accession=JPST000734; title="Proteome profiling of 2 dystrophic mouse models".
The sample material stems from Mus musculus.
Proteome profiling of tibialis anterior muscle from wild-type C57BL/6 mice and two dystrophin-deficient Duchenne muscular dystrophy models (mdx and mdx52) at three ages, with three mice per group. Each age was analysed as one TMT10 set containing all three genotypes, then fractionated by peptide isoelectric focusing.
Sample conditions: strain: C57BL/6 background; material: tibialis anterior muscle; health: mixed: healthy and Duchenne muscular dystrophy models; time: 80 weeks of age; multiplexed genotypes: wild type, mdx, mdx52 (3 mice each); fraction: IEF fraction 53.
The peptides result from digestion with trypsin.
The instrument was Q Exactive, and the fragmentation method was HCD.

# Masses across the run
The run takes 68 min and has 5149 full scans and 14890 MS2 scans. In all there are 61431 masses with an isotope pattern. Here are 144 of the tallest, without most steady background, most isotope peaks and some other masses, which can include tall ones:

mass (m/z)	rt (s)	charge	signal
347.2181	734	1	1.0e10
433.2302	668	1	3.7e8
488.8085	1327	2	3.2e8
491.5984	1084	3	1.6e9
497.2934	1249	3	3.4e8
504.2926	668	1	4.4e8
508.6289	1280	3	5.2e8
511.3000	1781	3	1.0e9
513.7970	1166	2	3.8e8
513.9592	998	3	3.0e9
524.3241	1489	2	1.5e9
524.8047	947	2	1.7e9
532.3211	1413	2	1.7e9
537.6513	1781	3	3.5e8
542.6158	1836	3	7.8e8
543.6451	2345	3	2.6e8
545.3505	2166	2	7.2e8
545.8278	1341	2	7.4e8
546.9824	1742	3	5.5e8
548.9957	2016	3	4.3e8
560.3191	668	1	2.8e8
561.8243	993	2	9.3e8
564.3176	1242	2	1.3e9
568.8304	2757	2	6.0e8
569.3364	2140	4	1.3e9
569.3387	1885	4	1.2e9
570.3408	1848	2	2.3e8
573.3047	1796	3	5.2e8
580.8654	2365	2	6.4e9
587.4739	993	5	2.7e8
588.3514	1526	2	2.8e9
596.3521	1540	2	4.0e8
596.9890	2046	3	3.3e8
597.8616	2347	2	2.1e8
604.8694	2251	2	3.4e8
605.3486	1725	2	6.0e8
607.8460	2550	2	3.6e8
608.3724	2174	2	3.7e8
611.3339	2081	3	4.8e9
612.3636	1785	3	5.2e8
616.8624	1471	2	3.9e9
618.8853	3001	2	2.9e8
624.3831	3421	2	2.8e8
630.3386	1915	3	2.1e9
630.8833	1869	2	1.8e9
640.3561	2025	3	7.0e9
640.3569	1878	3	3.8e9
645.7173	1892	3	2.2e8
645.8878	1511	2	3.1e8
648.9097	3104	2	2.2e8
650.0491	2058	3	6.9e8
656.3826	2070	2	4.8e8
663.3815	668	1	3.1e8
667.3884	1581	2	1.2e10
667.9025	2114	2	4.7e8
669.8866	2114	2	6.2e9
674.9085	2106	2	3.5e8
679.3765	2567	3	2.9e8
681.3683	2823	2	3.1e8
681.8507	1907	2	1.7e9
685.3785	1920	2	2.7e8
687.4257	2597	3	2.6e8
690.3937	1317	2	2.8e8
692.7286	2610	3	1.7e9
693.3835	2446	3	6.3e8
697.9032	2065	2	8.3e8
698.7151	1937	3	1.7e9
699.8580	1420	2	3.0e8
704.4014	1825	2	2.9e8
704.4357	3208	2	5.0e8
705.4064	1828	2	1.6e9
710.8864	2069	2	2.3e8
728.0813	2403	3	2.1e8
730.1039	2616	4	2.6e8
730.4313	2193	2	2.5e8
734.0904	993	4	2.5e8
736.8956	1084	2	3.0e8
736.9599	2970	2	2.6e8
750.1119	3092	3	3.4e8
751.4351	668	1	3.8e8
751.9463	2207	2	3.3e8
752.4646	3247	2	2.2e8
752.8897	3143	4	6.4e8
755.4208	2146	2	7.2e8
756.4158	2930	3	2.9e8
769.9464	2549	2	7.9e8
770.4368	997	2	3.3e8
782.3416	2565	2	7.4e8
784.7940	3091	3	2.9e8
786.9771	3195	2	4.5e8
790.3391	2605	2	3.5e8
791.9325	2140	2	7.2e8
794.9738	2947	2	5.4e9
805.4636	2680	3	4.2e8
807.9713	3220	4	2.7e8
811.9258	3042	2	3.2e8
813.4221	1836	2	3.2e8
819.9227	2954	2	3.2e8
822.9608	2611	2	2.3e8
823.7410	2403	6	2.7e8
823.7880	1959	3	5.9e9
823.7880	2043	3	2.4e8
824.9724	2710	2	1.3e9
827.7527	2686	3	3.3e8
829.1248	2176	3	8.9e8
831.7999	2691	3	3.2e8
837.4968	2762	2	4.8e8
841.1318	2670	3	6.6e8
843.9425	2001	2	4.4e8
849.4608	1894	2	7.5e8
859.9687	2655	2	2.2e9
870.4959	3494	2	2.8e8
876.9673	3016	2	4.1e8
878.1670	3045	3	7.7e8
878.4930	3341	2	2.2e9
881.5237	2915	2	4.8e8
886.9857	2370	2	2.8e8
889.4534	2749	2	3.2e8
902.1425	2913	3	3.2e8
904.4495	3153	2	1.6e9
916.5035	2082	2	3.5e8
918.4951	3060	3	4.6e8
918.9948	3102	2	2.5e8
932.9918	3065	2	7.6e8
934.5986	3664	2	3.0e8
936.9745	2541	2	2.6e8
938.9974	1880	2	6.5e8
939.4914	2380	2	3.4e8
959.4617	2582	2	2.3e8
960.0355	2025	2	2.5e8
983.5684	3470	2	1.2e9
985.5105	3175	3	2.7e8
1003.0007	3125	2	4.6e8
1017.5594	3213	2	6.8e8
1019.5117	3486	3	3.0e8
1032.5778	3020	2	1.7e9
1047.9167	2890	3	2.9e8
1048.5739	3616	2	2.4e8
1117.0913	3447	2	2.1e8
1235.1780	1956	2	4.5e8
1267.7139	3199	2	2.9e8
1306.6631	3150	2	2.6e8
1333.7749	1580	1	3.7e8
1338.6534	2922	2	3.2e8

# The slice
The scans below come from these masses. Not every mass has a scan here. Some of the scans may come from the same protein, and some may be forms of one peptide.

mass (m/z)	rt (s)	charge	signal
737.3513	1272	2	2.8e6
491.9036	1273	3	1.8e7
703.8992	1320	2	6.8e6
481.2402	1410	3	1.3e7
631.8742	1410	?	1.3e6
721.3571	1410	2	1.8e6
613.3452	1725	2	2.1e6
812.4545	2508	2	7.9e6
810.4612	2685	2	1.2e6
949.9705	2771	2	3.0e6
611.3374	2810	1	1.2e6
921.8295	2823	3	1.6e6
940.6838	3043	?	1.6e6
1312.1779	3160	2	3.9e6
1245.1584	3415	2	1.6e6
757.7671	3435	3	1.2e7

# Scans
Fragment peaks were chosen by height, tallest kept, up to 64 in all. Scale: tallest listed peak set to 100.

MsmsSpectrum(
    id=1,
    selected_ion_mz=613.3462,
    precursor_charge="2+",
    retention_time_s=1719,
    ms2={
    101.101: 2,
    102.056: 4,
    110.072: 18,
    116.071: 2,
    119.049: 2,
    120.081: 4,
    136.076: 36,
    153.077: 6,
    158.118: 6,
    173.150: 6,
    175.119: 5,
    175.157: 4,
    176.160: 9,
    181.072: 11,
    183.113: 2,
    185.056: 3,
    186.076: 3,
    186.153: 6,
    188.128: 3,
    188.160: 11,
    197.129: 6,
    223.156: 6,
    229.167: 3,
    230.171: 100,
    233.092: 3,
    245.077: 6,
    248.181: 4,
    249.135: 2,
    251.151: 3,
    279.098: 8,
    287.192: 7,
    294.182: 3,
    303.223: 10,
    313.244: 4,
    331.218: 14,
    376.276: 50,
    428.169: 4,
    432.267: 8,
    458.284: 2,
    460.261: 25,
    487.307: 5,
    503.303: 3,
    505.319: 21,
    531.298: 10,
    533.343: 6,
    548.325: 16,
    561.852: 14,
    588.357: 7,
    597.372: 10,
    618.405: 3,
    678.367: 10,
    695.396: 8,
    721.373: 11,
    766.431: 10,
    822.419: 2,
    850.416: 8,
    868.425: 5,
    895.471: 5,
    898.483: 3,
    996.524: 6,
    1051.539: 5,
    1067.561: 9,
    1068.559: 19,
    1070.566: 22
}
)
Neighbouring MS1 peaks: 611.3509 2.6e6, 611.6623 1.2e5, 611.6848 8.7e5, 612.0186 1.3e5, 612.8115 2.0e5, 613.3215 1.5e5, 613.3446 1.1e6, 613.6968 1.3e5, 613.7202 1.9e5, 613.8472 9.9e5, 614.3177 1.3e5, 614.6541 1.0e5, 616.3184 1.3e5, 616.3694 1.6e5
Possible identities: none found

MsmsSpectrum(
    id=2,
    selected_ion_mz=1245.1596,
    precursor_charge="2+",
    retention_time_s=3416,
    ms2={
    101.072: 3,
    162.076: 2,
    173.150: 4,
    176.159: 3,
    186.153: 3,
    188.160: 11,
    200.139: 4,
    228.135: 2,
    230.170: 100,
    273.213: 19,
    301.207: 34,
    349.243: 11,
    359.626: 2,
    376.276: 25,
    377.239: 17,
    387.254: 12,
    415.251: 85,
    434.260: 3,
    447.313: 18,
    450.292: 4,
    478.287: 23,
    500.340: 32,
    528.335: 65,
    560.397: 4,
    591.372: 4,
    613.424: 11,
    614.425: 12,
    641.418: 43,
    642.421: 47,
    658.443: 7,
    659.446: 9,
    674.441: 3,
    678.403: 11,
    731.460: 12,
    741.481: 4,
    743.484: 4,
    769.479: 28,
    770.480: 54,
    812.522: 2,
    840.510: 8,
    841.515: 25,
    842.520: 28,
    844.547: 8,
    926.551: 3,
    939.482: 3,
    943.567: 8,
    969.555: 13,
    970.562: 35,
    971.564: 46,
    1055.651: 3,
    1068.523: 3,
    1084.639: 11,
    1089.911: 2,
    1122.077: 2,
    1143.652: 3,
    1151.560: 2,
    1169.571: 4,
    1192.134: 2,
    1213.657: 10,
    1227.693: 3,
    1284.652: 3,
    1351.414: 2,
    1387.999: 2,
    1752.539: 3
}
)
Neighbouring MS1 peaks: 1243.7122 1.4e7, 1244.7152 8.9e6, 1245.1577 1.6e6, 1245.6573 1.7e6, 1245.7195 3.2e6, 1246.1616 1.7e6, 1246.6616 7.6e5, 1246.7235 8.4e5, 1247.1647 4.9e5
Possible identities:
- [TMT6plex]-FTLSC[Carbamidomethyl]TETLM[Oxidation]SELGNIAK[TMT6plex] (99%)
Protein: Guanine deaminase (Gda, Q9R111)
Peak annotations: cleaved tag = 230.170 | y1 = 376.276 | b2 = 478.287 | y2 = 447.313 | b1 = 377.239 | y5 = 731.460 | a1 = 349.243 | b4 = 678.403 | y6 = 844.547 | b8 = 1169.571 | b3 = 591.372 | y3 = 560.397 | a2 = 450.292 | y9-CH4SO = 1143.652 | y4 = 674.441 | b6 = 939.482 | b7 = 1068.523 | b8-H2O = 1151.560

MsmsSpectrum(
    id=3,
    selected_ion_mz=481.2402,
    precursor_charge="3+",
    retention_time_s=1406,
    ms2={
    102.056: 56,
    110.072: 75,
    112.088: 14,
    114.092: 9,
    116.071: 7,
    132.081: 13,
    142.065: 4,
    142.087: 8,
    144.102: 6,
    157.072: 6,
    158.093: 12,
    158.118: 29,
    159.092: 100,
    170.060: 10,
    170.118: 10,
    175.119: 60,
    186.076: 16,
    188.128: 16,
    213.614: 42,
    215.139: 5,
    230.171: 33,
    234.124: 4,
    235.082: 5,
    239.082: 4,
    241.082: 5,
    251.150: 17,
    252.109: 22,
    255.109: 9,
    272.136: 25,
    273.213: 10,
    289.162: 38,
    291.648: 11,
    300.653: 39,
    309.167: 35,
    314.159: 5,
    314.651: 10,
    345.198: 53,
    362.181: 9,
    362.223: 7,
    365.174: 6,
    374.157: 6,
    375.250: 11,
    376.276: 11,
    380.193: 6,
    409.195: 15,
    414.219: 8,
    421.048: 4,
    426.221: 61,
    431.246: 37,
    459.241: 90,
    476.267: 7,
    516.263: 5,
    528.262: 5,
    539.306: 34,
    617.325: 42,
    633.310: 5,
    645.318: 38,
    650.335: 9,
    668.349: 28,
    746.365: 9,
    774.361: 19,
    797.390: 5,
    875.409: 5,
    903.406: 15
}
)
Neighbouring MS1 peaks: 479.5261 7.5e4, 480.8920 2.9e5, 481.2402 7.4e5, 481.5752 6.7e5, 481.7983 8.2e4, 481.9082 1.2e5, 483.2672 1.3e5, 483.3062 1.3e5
Possible identities:
- [TMT6plex]-DNWEELHNR (99%)
Protein: Puromycin-sensitive aminopeptidase (Npepps, Q11011)
Peak annotations: immonium W = 159.092 | b2 = 459.241 | immonium H = 110.072 | y3 = 426.221 | y1 = 175.119 | immonium E = 102.056 | b1 = 345.198 | y3++ = 213.614 | a3 = 617.325 | b3 = 645.318 | y2 = 289.162 | a2 = 431.246 | y4 = 539.306 | cleaved tag = 230.171 | y5 = 668.349 | y2-NH3 = 272.136 | int. HN = 252.109 | b4 = 774.361 | int. LH = 251.150 | b5 = 903.406 | y3-NH3 = 409.195 | immonium R-NH3 = 112.088 | y1-NH3 = 158.093 | a4 = 746.365 | y5-H2O = 650.335 | int. ELH-H2O = 362.181 | int. ELH = 380.193 | y6 = 797.390 | a5 = 875.409

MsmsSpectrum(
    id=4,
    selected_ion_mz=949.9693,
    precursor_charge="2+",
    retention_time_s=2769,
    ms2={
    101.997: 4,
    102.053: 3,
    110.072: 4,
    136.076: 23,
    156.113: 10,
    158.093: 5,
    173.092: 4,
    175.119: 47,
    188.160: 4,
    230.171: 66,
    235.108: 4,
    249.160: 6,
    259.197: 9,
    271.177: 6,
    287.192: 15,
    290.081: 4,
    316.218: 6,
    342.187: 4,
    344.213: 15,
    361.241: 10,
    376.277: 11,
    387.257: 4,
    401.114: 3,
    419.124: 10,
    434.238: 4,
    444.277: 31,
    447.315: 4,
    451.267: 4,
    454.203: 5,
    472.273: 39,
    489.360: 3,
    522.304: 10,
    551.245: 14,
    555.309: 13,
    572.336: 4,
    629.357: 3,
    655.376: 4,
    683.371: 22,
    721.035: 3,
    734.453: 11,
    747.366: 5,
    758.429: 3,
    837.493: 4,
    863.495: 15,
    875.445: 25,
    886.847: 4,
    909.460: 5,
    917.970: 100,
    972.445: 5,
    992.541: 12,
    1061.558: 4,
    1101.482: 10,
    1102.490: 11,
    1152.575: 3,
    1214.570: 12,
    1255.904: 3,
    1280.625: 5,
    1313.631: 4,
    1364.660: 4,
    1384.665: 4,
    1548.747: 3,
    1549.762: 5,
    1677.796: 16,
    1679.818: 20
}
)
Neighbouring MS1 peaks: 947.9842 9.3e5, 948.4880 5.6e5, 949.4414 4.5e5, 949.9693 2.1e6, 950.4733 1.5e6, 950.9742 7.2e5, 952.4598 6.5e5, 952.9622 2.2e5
Possible identities:
- [TMT6plex]-GGQM[Oxidation]QC[Carbamidomethyl]EELVAYLR (99%)
Protein: Integrin alpha-V (Itgav, P43406)
Peak annotations: prec-CH4SO++ = 917.970 | cleaved tag = 230.171 | y1 = 175.119 | b3 = 472.273 | a3 = 444.277 | immonium Y = 136.076 | b5-CH4SO = 683.371 | b2 = 344.213 | b1 = 287.192 | y7 = 863.495 | b4-CH4SO = 555.309 | y8 = 992.541 | b9-CH4SO = 1214.570 | b8-CH4SO isotope = 1102.490 | y6 = 734.453 | int. C[Carbamidomethyl]EE = 419.124 | b8-CH4SO = 1101.482 | y4 = 522.304 | a1 = 259.197 | a2 = 316.218 | y2-NH3 = 271.177 | y1-NH3 = 158.093 | y13-CH4SO isotope = 1549.762 | b5 = 747.366 | b7-CH4SO = 972.445 | y10 = 1280.625 | b10-CH4SO = 1313.631 | y3-NH3 = 434.238 | y3 = 451.267 | b11-CH4SO = 1384.665 | int. C[Carbamidomethyl]EE-H2O = 401.114 | y13-CH4SO = 1548.747 | y9 = 1152.575

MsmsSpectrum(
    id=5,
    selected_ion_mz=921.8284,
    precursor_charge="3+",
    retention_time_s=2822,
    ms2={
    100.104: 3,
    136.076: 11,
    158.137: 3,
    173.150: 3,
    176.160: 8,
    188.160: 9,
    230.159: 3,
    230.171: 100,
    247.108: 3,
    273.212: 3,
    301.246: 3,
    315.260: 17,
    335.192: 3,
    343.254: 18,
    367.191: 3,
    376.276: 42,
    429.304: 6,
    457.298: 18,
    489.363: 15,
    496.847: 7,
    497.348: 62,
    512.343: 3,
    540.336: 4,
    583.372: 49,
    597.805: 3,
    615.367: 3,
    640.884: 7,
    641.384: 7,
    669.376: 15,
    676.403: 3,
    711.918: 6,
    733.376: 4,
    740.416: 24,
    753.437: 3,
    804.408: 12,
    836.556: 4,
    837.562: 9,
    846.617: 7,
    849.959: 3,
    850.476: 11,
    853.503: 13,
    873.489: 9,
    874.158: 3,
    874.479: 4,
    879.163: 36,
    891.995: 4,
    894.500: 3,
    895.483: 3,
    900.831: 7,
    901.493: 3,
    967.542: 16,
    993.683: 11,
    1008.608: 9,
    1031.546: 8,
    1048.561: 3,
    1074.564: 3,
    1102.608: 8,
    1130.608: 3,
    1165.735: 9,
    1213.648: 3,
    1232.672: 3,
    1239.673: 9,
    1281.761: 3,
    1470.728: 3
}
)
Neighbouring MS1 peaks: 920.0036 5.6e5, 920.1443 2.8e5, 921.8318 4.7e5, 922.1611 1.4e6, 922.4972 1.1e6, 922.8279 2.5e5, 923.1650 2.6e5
Possible identities:
- [TMT6plex]-LNM[Oxidation]EAINYM[Oxidation]AADGDFK[TMT6plex]IK[TMT6plex] (99%)
Protein: Galectin-1 (Lgals1, P16045)
Peak annotations: cleaved tag = 230.171 | y4++ = 497.348 | y6++ = 583.372 | y1 = 376.276 | b5-CH4SO = 740.416 | b2 = 457.298 | b1 = 343.254 | a1 = 315.260 | b7-CH4SO = 967.542 | y2 = 489.363 | b4-CH4SO = 669.376 | b6-CH4SO = 853.503 | b5 = 804.408 | y4 = 993.683 | immonium Y = 136.076 | y6 = 1165.735 | b7 = 1031.546 | y3 = 846.617 | y7++ isotope = 641.384 | y7++ = 640.884 | a2 = 429.304 | y9++ = 711.918 | b4 = 733.376 | b3-CH4SO = 540.336 | b8-CH4SO = 1130.608 | y8++ = 676.403

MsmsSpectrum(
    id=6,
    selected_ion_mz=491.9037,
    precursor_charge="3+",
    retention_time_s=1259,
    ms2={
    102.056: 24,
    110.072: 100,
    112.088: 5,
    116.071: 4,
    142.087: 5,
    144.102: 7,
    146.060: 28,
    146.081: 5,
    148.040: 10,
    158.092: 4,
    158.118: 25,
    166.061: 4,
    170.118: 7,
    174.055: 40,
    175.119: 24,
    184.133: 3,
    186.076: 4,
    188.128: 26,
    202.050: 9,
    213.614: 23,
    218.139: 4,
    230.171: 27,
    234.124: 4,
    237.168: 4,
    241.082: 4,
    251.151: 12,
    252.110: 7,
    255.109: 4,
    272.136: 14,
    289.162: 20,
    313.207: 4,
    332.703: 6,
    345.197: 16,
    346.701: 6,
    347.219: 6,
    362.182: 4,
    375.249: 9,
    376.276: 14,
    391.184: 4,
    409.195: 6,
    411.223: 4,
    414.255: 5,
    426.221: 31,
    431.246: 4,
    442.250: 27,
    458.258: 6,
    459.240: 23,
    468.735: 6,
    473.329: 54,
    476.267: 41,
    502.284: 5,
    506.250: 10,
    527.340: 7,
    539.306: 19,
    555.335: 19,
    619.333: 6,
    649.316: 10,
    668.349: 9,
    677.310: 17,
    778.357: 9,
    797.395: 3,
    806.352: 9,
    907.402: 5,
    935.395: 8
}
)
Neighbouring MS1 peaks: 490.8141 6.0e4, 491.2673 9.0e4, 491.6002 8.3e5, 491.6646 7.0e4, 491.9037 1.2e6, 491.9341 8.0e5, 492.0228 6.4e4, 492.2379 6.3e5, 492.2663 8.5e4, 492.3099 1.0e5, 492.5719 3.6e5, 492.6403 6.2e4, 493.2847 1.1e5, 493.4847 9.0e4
Relative to scan 3, the neutral mass is about 31.99 Da heavier. The peaks in common include scan 3's b2, y1, y2, y3, y3++, y4, y5 and y6. Shifted by that mass: scan 3's b3 to 677.310, b4 to 806.352, b5 to 935.395.
Possible identities:
- [TMT6plex]-DNW[Dioxidation]EELHNR (90%)
Protein: Puromycin-sensitive aminopeptidase (Npepps, Q11011)
Peak annotations: immonium H = 110.072 | y3 = 426.221 | cleaved tag = 230.171 | y1 = 175.119 | immonium E = 102.056 | y3++ = 213.614 | b2 = 459.240 | y2 = 289.162 | y4 = 539.306 | b3 = 677.310 | b1 = 345.197 | y2-NH3 = 272.136 | a3 = 649.316 | y5 = 668.349 | b4 = 806.352 | a4 = 778.357 | b5 = 935.395 | y3-NH3 = 409.195 | a5 = 907.402 | immonium R-NH3 = 112.088 | y1-NH3 = 158.092 | a2 = 431.246 | y6 = 797.395

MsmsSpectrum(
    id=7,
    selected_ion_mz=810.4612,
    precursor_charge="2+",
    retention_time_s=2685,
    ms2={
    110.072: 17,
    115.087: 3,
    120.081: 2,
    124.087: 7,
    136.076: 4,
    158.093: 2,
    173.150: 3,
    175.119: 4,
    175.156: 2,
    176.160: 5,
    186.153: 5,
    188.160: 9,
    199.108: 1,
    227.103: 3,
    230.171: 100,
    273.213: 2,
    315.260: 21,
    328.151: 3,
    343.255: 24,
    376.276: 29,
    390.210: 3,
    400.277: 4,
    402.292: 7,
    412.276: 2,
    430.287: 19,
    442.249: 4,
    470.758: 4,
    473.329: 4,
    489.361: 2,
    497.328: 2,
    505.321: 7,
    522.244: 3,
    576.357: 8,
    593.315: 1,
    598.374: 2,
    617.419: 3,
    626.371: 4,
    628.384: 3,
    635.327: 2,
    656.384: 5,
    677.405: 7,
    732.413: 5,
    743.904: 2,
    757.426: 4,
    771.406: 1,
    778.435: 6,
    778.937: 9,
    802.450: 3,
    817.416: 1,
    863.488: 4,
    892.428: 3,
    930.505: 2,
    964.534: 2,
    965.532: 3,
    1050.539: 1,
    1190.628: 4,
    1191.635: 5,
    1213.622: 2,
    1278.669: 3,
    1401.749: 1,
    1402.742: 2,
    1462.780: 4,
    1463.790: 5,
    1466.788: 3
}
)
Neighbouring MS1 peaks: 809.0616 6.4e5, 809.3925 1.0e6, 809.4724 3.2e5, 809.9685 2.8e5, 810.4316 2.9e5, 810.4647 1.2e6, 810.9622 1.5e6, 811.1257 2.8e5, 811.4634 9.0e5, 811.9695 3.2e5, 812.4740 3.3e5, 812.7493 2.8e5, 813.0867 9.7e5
Possible identities:
- [TMT6plex]-LSPETWTAEK[TMT6plex] (99%)
Protein: NADH dehydrogenase [ubiquinone] 1 alpha subcomplex assembly factor 4 (Ndufaf4, Q9D1H6)
Peak annotations: cleaved tag = 230.171 | y1 = 376.276 | b1 = 343.255 | a1 = 315.260 | b2 = 430.287 | y3 = 576.357 | a2 = 402.292 | y2 = 505.321 | y4 = 677.405 | b4 = 656.384 | y8 isotope = 1191.635 | y8 = 1190.628 | b5 = 757.426 | y5 = 863.488 | int. PET = 328.151 | a4 = 628.384 | y6 isotope = 965.532 | y6 = 964.534 | b2-H2O = 412.276

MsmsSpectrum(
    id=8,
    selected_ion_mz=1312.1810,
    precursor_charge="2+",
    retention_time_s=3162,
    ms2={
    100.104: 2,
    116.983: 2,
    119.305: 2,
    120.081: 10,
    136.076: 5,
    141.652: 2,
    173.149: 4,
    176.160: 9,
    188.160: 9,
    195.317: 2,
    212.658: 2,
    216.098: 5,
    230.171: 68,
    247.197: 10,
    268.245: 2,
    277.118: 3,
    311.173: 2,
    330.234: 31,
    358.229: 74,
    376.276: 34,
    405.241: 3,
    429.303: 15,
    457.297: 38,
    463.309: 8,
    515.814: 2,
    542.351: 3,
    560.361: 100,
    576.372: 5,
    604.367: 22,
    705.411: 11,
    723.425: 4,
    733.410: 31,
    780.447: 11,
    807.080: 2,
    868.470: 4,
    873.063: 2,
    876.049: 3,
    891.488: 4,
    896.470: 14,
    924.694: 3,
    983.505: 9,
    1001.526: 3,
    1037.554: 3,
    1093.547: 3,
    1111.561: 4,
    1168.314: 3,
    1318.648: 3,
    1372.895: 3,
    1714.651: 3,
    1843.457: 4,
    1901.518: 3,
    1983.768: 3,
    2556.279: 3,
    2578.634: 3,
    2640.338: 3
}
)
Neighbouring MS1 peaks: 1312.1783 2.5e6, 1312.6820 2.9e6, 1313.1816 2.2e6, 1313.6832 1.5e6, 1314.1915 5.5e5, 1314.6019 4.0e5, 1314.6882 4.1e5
Possible identities:
- [TMT6plex]-QVFEYSQISQFEQGYPSK[TMT6plex] (99%)
Protein: Myocilin (Myoc, O70624)
Peak annotations: y3 = 560.361 | b1 = 358.229 | cleaved tag = 230.171 | b2 = 457.297 | y1 = 376.276 | b4 = 733.410 | a1 = 330.234 | b3 = 604.367 | a2 = 429.303 | b5 = 896.470 | y5 = 780.447 | y4-H2O = 705.411 | immonium F = 120.081 | b6 = 983.505 | y2 = 463.309 | a3 = 576.372 | int. SQ = 216.098 | immonium Y = 136.076 | b7 = 1111.561 | y4 = 723.425 | b7-H2O = 1093.547 | y3-H2O = 542.351 | int. FE = 277.118 | y7 = 1037.554

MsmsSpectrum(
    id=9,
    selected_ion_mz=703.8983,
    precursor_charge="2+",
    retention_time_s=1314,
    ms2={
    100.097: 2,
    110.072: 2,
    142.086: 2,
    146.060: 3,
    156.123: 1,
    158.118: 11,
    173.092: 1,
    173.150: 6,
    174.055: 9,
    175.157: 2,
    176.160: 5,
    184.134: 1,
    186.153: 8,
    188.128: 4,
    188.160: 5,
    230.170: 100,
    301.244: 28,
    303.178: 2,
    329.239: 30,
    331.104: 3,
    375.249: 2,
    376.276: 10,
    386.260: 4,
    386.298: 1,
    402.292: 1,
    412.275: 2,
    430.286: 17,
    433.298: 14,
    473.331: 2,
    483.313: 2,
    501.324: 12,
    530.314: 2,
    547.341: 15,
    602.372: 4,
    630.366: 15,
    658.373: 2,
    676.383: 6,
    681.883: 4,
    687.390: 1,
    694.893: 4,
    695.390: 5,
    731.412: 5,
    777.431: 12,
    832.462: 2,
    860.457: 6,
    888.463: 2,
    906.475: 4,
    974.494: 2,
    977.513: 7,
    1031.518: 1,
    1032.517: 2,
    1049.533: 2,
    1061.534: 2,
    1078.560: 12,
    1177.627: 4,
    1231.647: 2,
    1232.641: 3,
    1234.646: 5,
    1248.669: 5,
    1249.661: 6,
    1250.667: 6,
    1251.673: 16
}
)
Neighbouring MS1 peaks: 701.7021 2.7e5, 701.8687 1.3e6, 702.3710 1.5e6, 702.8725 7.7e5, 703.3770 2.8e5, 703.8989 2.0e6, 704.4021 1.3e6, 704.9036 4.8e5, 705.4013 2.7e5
Possible identities:
- [TMT6plex]-VTAETENGK[TMT6plex] (99%)
Protein: Myosin-6 (Myh6, Q02566) (or a close relative)
Peak annotations: cleaved tag = 230.170 | b1 = 329.239 | a1 = 301.244 | b2 = 430.286 | b4 = 630.366 | y3 = 547.341 | y2 = 433.298 | y8 = 1078.560 | b3 = 501.324 | y5 = 777.431 | y1 = 376.276 | y7 = 977.513 | b6 = 860.457 | y4 = 676.383 | b5 = 731.412 | prec-NH3++ = 695.390 | a4 = 602.372 | y6 = 906.475 | prec-H2O++ = 694.893 | b3-H2O = 483.313 | y4-H2O = 658.373 | b2-H2O = 412.275 | a3 = 473.331 | b7 = 974.494 | y6-H2O = 888.463 | a6 = 832.462 | y8-NH3 = 1061.534 | y3-NH3 = 530.314 | int. TA = 173.092 | a2 = 402.292 | b8 = 1031.518

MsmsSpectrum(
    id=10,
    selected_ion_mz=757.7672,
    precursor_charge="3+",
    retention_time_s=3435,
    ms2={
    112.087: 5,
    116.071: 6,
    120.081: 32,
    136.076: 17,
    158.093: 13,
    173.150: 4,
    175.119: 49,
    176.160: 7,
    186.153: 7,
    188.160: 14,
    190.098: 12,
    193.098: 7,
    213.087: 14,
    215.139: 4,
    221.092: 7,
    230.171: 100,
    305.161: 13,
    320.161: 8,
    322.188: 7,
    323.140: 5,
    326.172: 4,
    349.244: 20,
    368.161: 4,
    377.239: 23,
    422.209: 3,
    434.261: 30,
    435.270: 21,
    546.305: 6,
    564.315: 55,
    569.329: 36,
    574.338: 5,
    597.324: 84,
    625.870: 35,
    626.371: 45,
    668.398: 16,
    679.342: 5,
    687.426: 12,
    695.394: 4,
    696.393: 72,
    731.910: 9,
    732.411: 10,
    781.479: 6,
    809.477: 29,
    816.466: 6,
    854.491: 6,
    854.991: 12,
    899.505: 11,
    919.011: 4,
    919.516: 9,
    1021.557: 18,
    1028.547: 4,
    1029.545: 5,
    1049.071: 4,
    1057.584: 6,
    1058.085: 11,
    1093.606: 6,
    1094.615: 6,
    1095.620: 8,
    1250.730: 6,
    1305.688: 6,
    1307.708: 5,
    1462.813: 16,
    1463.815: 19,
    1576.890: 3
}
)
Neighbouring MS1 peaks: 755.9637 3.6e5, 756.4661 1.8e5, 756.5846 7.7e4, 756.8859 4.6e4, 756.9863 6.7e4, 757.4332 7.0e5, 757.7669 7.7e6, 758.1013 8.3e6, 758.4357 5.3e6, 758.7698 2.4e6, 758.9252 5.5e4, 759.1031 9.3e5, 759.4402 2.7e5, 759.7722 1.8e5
Possible identities:
- [TMT6plex]-FGYVLPDITK[TMT6plex]DELFR (99%)
Protein: Large ribosomal subunit protein uL15m (Mrpl15, Q9CPR5)
Peak annotations: cleaved tag = 230.171 | b3 = 597.324 | b4 = 696.393 | y4 = 564.315 | y1 = 175.119 | y8++ isotope = 626.371 | y7++ = 569.329 | y8++ = 625.870 | immonium F = 120.081 | b2 = 434.261 | b5 = 809.477 | b1 = 377.239 | y3 = 435.270 | a1 = 349.244 | y10 isotope = 1463.815 | b7 = 1021.557 | immonium Y = 136.076 | a4 = 668.398 | y10 = 1462.813 | int. PD = 213.087 | y2-NH3 = 305.161 | y1-NH3 = 158.093 | int. DITK[TMT6plex] = 687.426 | b11++ isotope = 854.991 | int. PDITK[TMT6plex]D = 899.505 | y10++ isotope = 732.411 | y13++ = 919.516 | y10++ = 731.910 | int. GYV = 320.161 | y2 = 322.188 | int. GY-CO = 193.098 | int. GY = 221.092 | b11++ = 854.491 | y4-H2O = 546.305 | a5 = 781.479 | y8 = 1250.730 | int. TK[TMT6plex]D = 574.338 | y5 = 679.342 | immonium R-NH3 = 112.087 | int. LPD = 326.172 | int. IT = 215.139 | b12++ = 919.011

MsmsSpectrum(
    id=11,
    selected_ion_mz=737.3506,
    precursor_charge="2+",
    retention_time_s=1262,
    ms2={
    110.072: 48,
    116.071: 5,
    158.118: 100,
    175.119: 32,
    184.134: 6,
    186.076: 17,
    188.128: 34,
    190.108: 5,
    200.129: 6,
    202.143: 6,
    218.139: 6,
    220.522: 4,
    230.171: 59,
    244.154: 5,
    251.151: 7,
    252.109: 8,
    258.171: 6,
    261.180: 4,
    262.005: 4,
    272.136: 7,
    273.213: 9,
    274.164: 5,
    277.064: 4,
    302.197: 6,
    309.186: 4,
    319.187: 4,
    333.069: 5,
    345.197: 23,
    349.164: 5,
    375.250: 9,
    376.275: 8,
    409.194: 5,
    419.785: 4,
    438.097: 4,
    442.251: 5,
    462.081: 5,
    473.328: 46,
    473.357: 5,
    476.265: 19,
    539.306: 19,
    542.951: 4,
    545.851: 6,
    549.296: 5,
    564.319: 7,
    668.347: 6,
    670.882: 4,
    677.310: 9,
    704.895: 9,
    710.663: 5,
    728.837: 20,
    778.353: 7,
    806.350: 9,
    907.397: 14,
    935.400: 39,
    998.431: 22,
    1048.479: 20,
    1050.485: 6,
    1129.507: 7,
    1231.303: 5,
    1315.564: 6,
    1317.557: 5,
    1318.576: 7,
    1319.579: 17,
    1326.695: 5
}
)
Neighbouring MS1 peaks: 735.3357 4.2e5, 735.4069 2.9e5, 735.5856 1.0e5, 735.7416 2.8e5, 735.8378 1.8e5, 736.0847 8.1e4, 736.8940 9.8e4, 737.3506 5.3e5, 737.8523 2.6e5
Same neutral mass as scan 6, at another charge and at about the same time. Recurring here: scan 6's b1, b3, b4, b5, y1, y4 and y5.
Possible identities:
- [TMT6plex]-DNW[Dioxidation]EELHNR (90%)
Protein: Puromycin-sensitive aminopeptidase (Npepps, Q11011)
Peak annotations: cleaved tag = 230.171 | immonium H = 110.072 | b5 = 935.400 | y1 = 175.119 | b1 = 345.197 | y7-NH3 = 998.431 | b6 = 1048.479 | prec-NH3++ = 728.837 | y4 = 539.306 | a5 = 907.397 | b3 = 677.310 | b4 = 806.350 | y8 = 1129.507 | y2-NH3 = 272.136 | a4 = 778.353 | y5 = 668.347 | y3-NH3 = 409.194

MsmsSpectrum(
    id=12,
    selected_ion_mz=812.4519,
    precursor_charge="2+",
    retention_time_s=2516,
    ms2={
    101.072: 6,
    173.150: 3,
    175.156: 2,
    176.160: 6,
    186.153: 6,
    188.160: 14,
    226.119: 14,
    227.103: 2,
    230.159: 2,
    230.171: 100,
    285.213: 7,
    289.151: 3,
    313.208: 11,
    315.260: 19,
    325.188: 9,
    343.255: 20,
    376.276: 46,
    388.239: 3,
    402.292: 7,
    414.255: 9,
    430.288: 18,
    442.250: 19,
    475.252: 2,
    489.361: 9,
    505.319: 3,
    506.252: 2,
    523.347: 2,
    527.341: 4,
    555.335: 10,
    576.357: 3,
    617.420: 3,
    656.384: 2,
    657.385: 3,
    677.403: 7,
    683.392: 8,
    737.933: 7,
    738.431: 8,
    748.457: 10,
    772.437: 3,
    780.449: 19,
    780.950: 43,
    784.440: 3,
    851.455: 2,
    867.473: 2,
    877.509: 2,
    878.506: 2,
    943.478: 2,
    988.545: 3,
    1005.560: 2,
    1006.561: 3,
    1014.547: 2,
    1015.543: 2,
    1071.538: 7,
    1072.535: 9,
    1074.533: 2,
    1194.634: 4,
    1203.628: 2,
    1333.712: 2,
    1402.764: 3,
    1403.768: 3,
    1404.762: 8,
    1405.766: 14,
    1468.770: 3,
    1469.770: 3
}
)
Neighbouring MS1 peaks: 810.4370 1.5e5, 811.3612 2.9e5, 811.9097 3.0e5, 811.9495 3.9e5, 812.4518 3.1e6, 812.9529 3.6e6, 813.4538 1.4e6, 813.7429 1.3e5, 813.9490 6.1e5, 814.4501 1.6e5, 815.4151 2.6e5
Relative to scan 7, this peptide measures about 3.98 Da heavier. The peaks in common include scan 7's b1, b2, b4, y1, y2, y3 and y4. Shifted by that mass: that scan's y5 to 867.473, y8 to 1194.634.
Possible identities:
- [TMT6plex]-LSPETW[Trp->Kynurenin]TAEK[TMT6plex] (90%)
Protein: NADH dehydrogenase [ubiquinone] 1 alpha subcomplex assembly factor 4 (Ndufaf4, Q9D1H6)
Peak annotations: cleaved tag = 230.171 | y1 = 376.276 | b1 = 343.255 | a1 = 315.260 | b2 = 430.288 | a2 = 402.292 | y4 = 677.403 | y8 = 1194.634 | b3 = 527.341 | y2 = 505.319 | y3 = 576.357 | y5 = 867.473 | b4 = 656.384

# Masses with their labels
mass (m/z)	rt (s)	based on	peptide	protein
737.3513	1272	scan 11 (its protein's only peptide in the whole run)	[TMT6plex]-DNW[Dioxidation]EELHNR	Npepps (rests on one peptide)
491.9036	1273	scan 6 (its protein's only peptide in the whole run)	[TMT6plex]-DNW[Dioxidation]EELHNR	Npepps (rests on one peptide)
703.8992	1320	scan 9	[TMT6plex]-VTAETENGK[TMT6plex]	Myh6 (or a close relative)
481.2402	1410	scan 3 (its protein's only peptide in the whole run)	[TMT6plex]-DNWEELHNR	Npepps (rests on one peptide)
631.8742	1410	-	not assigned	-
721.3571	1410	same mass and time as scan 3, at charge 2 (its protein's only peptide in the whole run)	[TMT6plex]-DNWEELHNR	Npepps (rests on one peptide)
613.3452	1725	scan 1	not assigned	-
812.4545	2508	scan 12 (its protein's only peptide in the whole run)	[TMT6plex]-LSPETW[Trp->Kynurenin]TAEK[TMT6plex]	Ndufaf4 (rests on one peptide)
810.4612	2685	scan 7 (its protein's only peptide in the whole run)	[TMT6plex]-LSPETWTAEK[TMT6plex]	Ndufaf4 (rests on one peptide)
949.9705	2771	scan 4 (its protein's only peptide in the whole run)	[TMT6plex]-GGQM[Oxidation]QC[Carbamidomethyl]EELVAYLR	Itgav (rests on one peptide)
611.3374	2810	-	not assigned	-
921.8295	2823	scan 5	[TMT6plex]-LNM[Oxidation]EAINYM[Oxidation]AADGDFK[TMT6plex]IK[TMT6plex]	Lgals1
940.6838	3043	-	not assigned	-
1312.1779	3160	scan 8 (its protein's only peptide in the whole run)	[TMT6plex]-QVFEYSQISQFEQGYPSK[TMT6plex]	Myoc (rests on one peptide)
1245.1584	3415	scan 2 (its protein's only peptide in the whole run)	[TMT6plex]-FTLSC[Carbamidomethyl]TETLM[Oxidation]SELGNIAK[TMT6plex]	Gda (rests on one peptide)
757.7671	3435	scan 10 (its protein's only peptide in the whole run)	[TMT6plex]-FGYVLPDITK[TMT6plex]DELFR	Mrpl15 (rests on one peptide)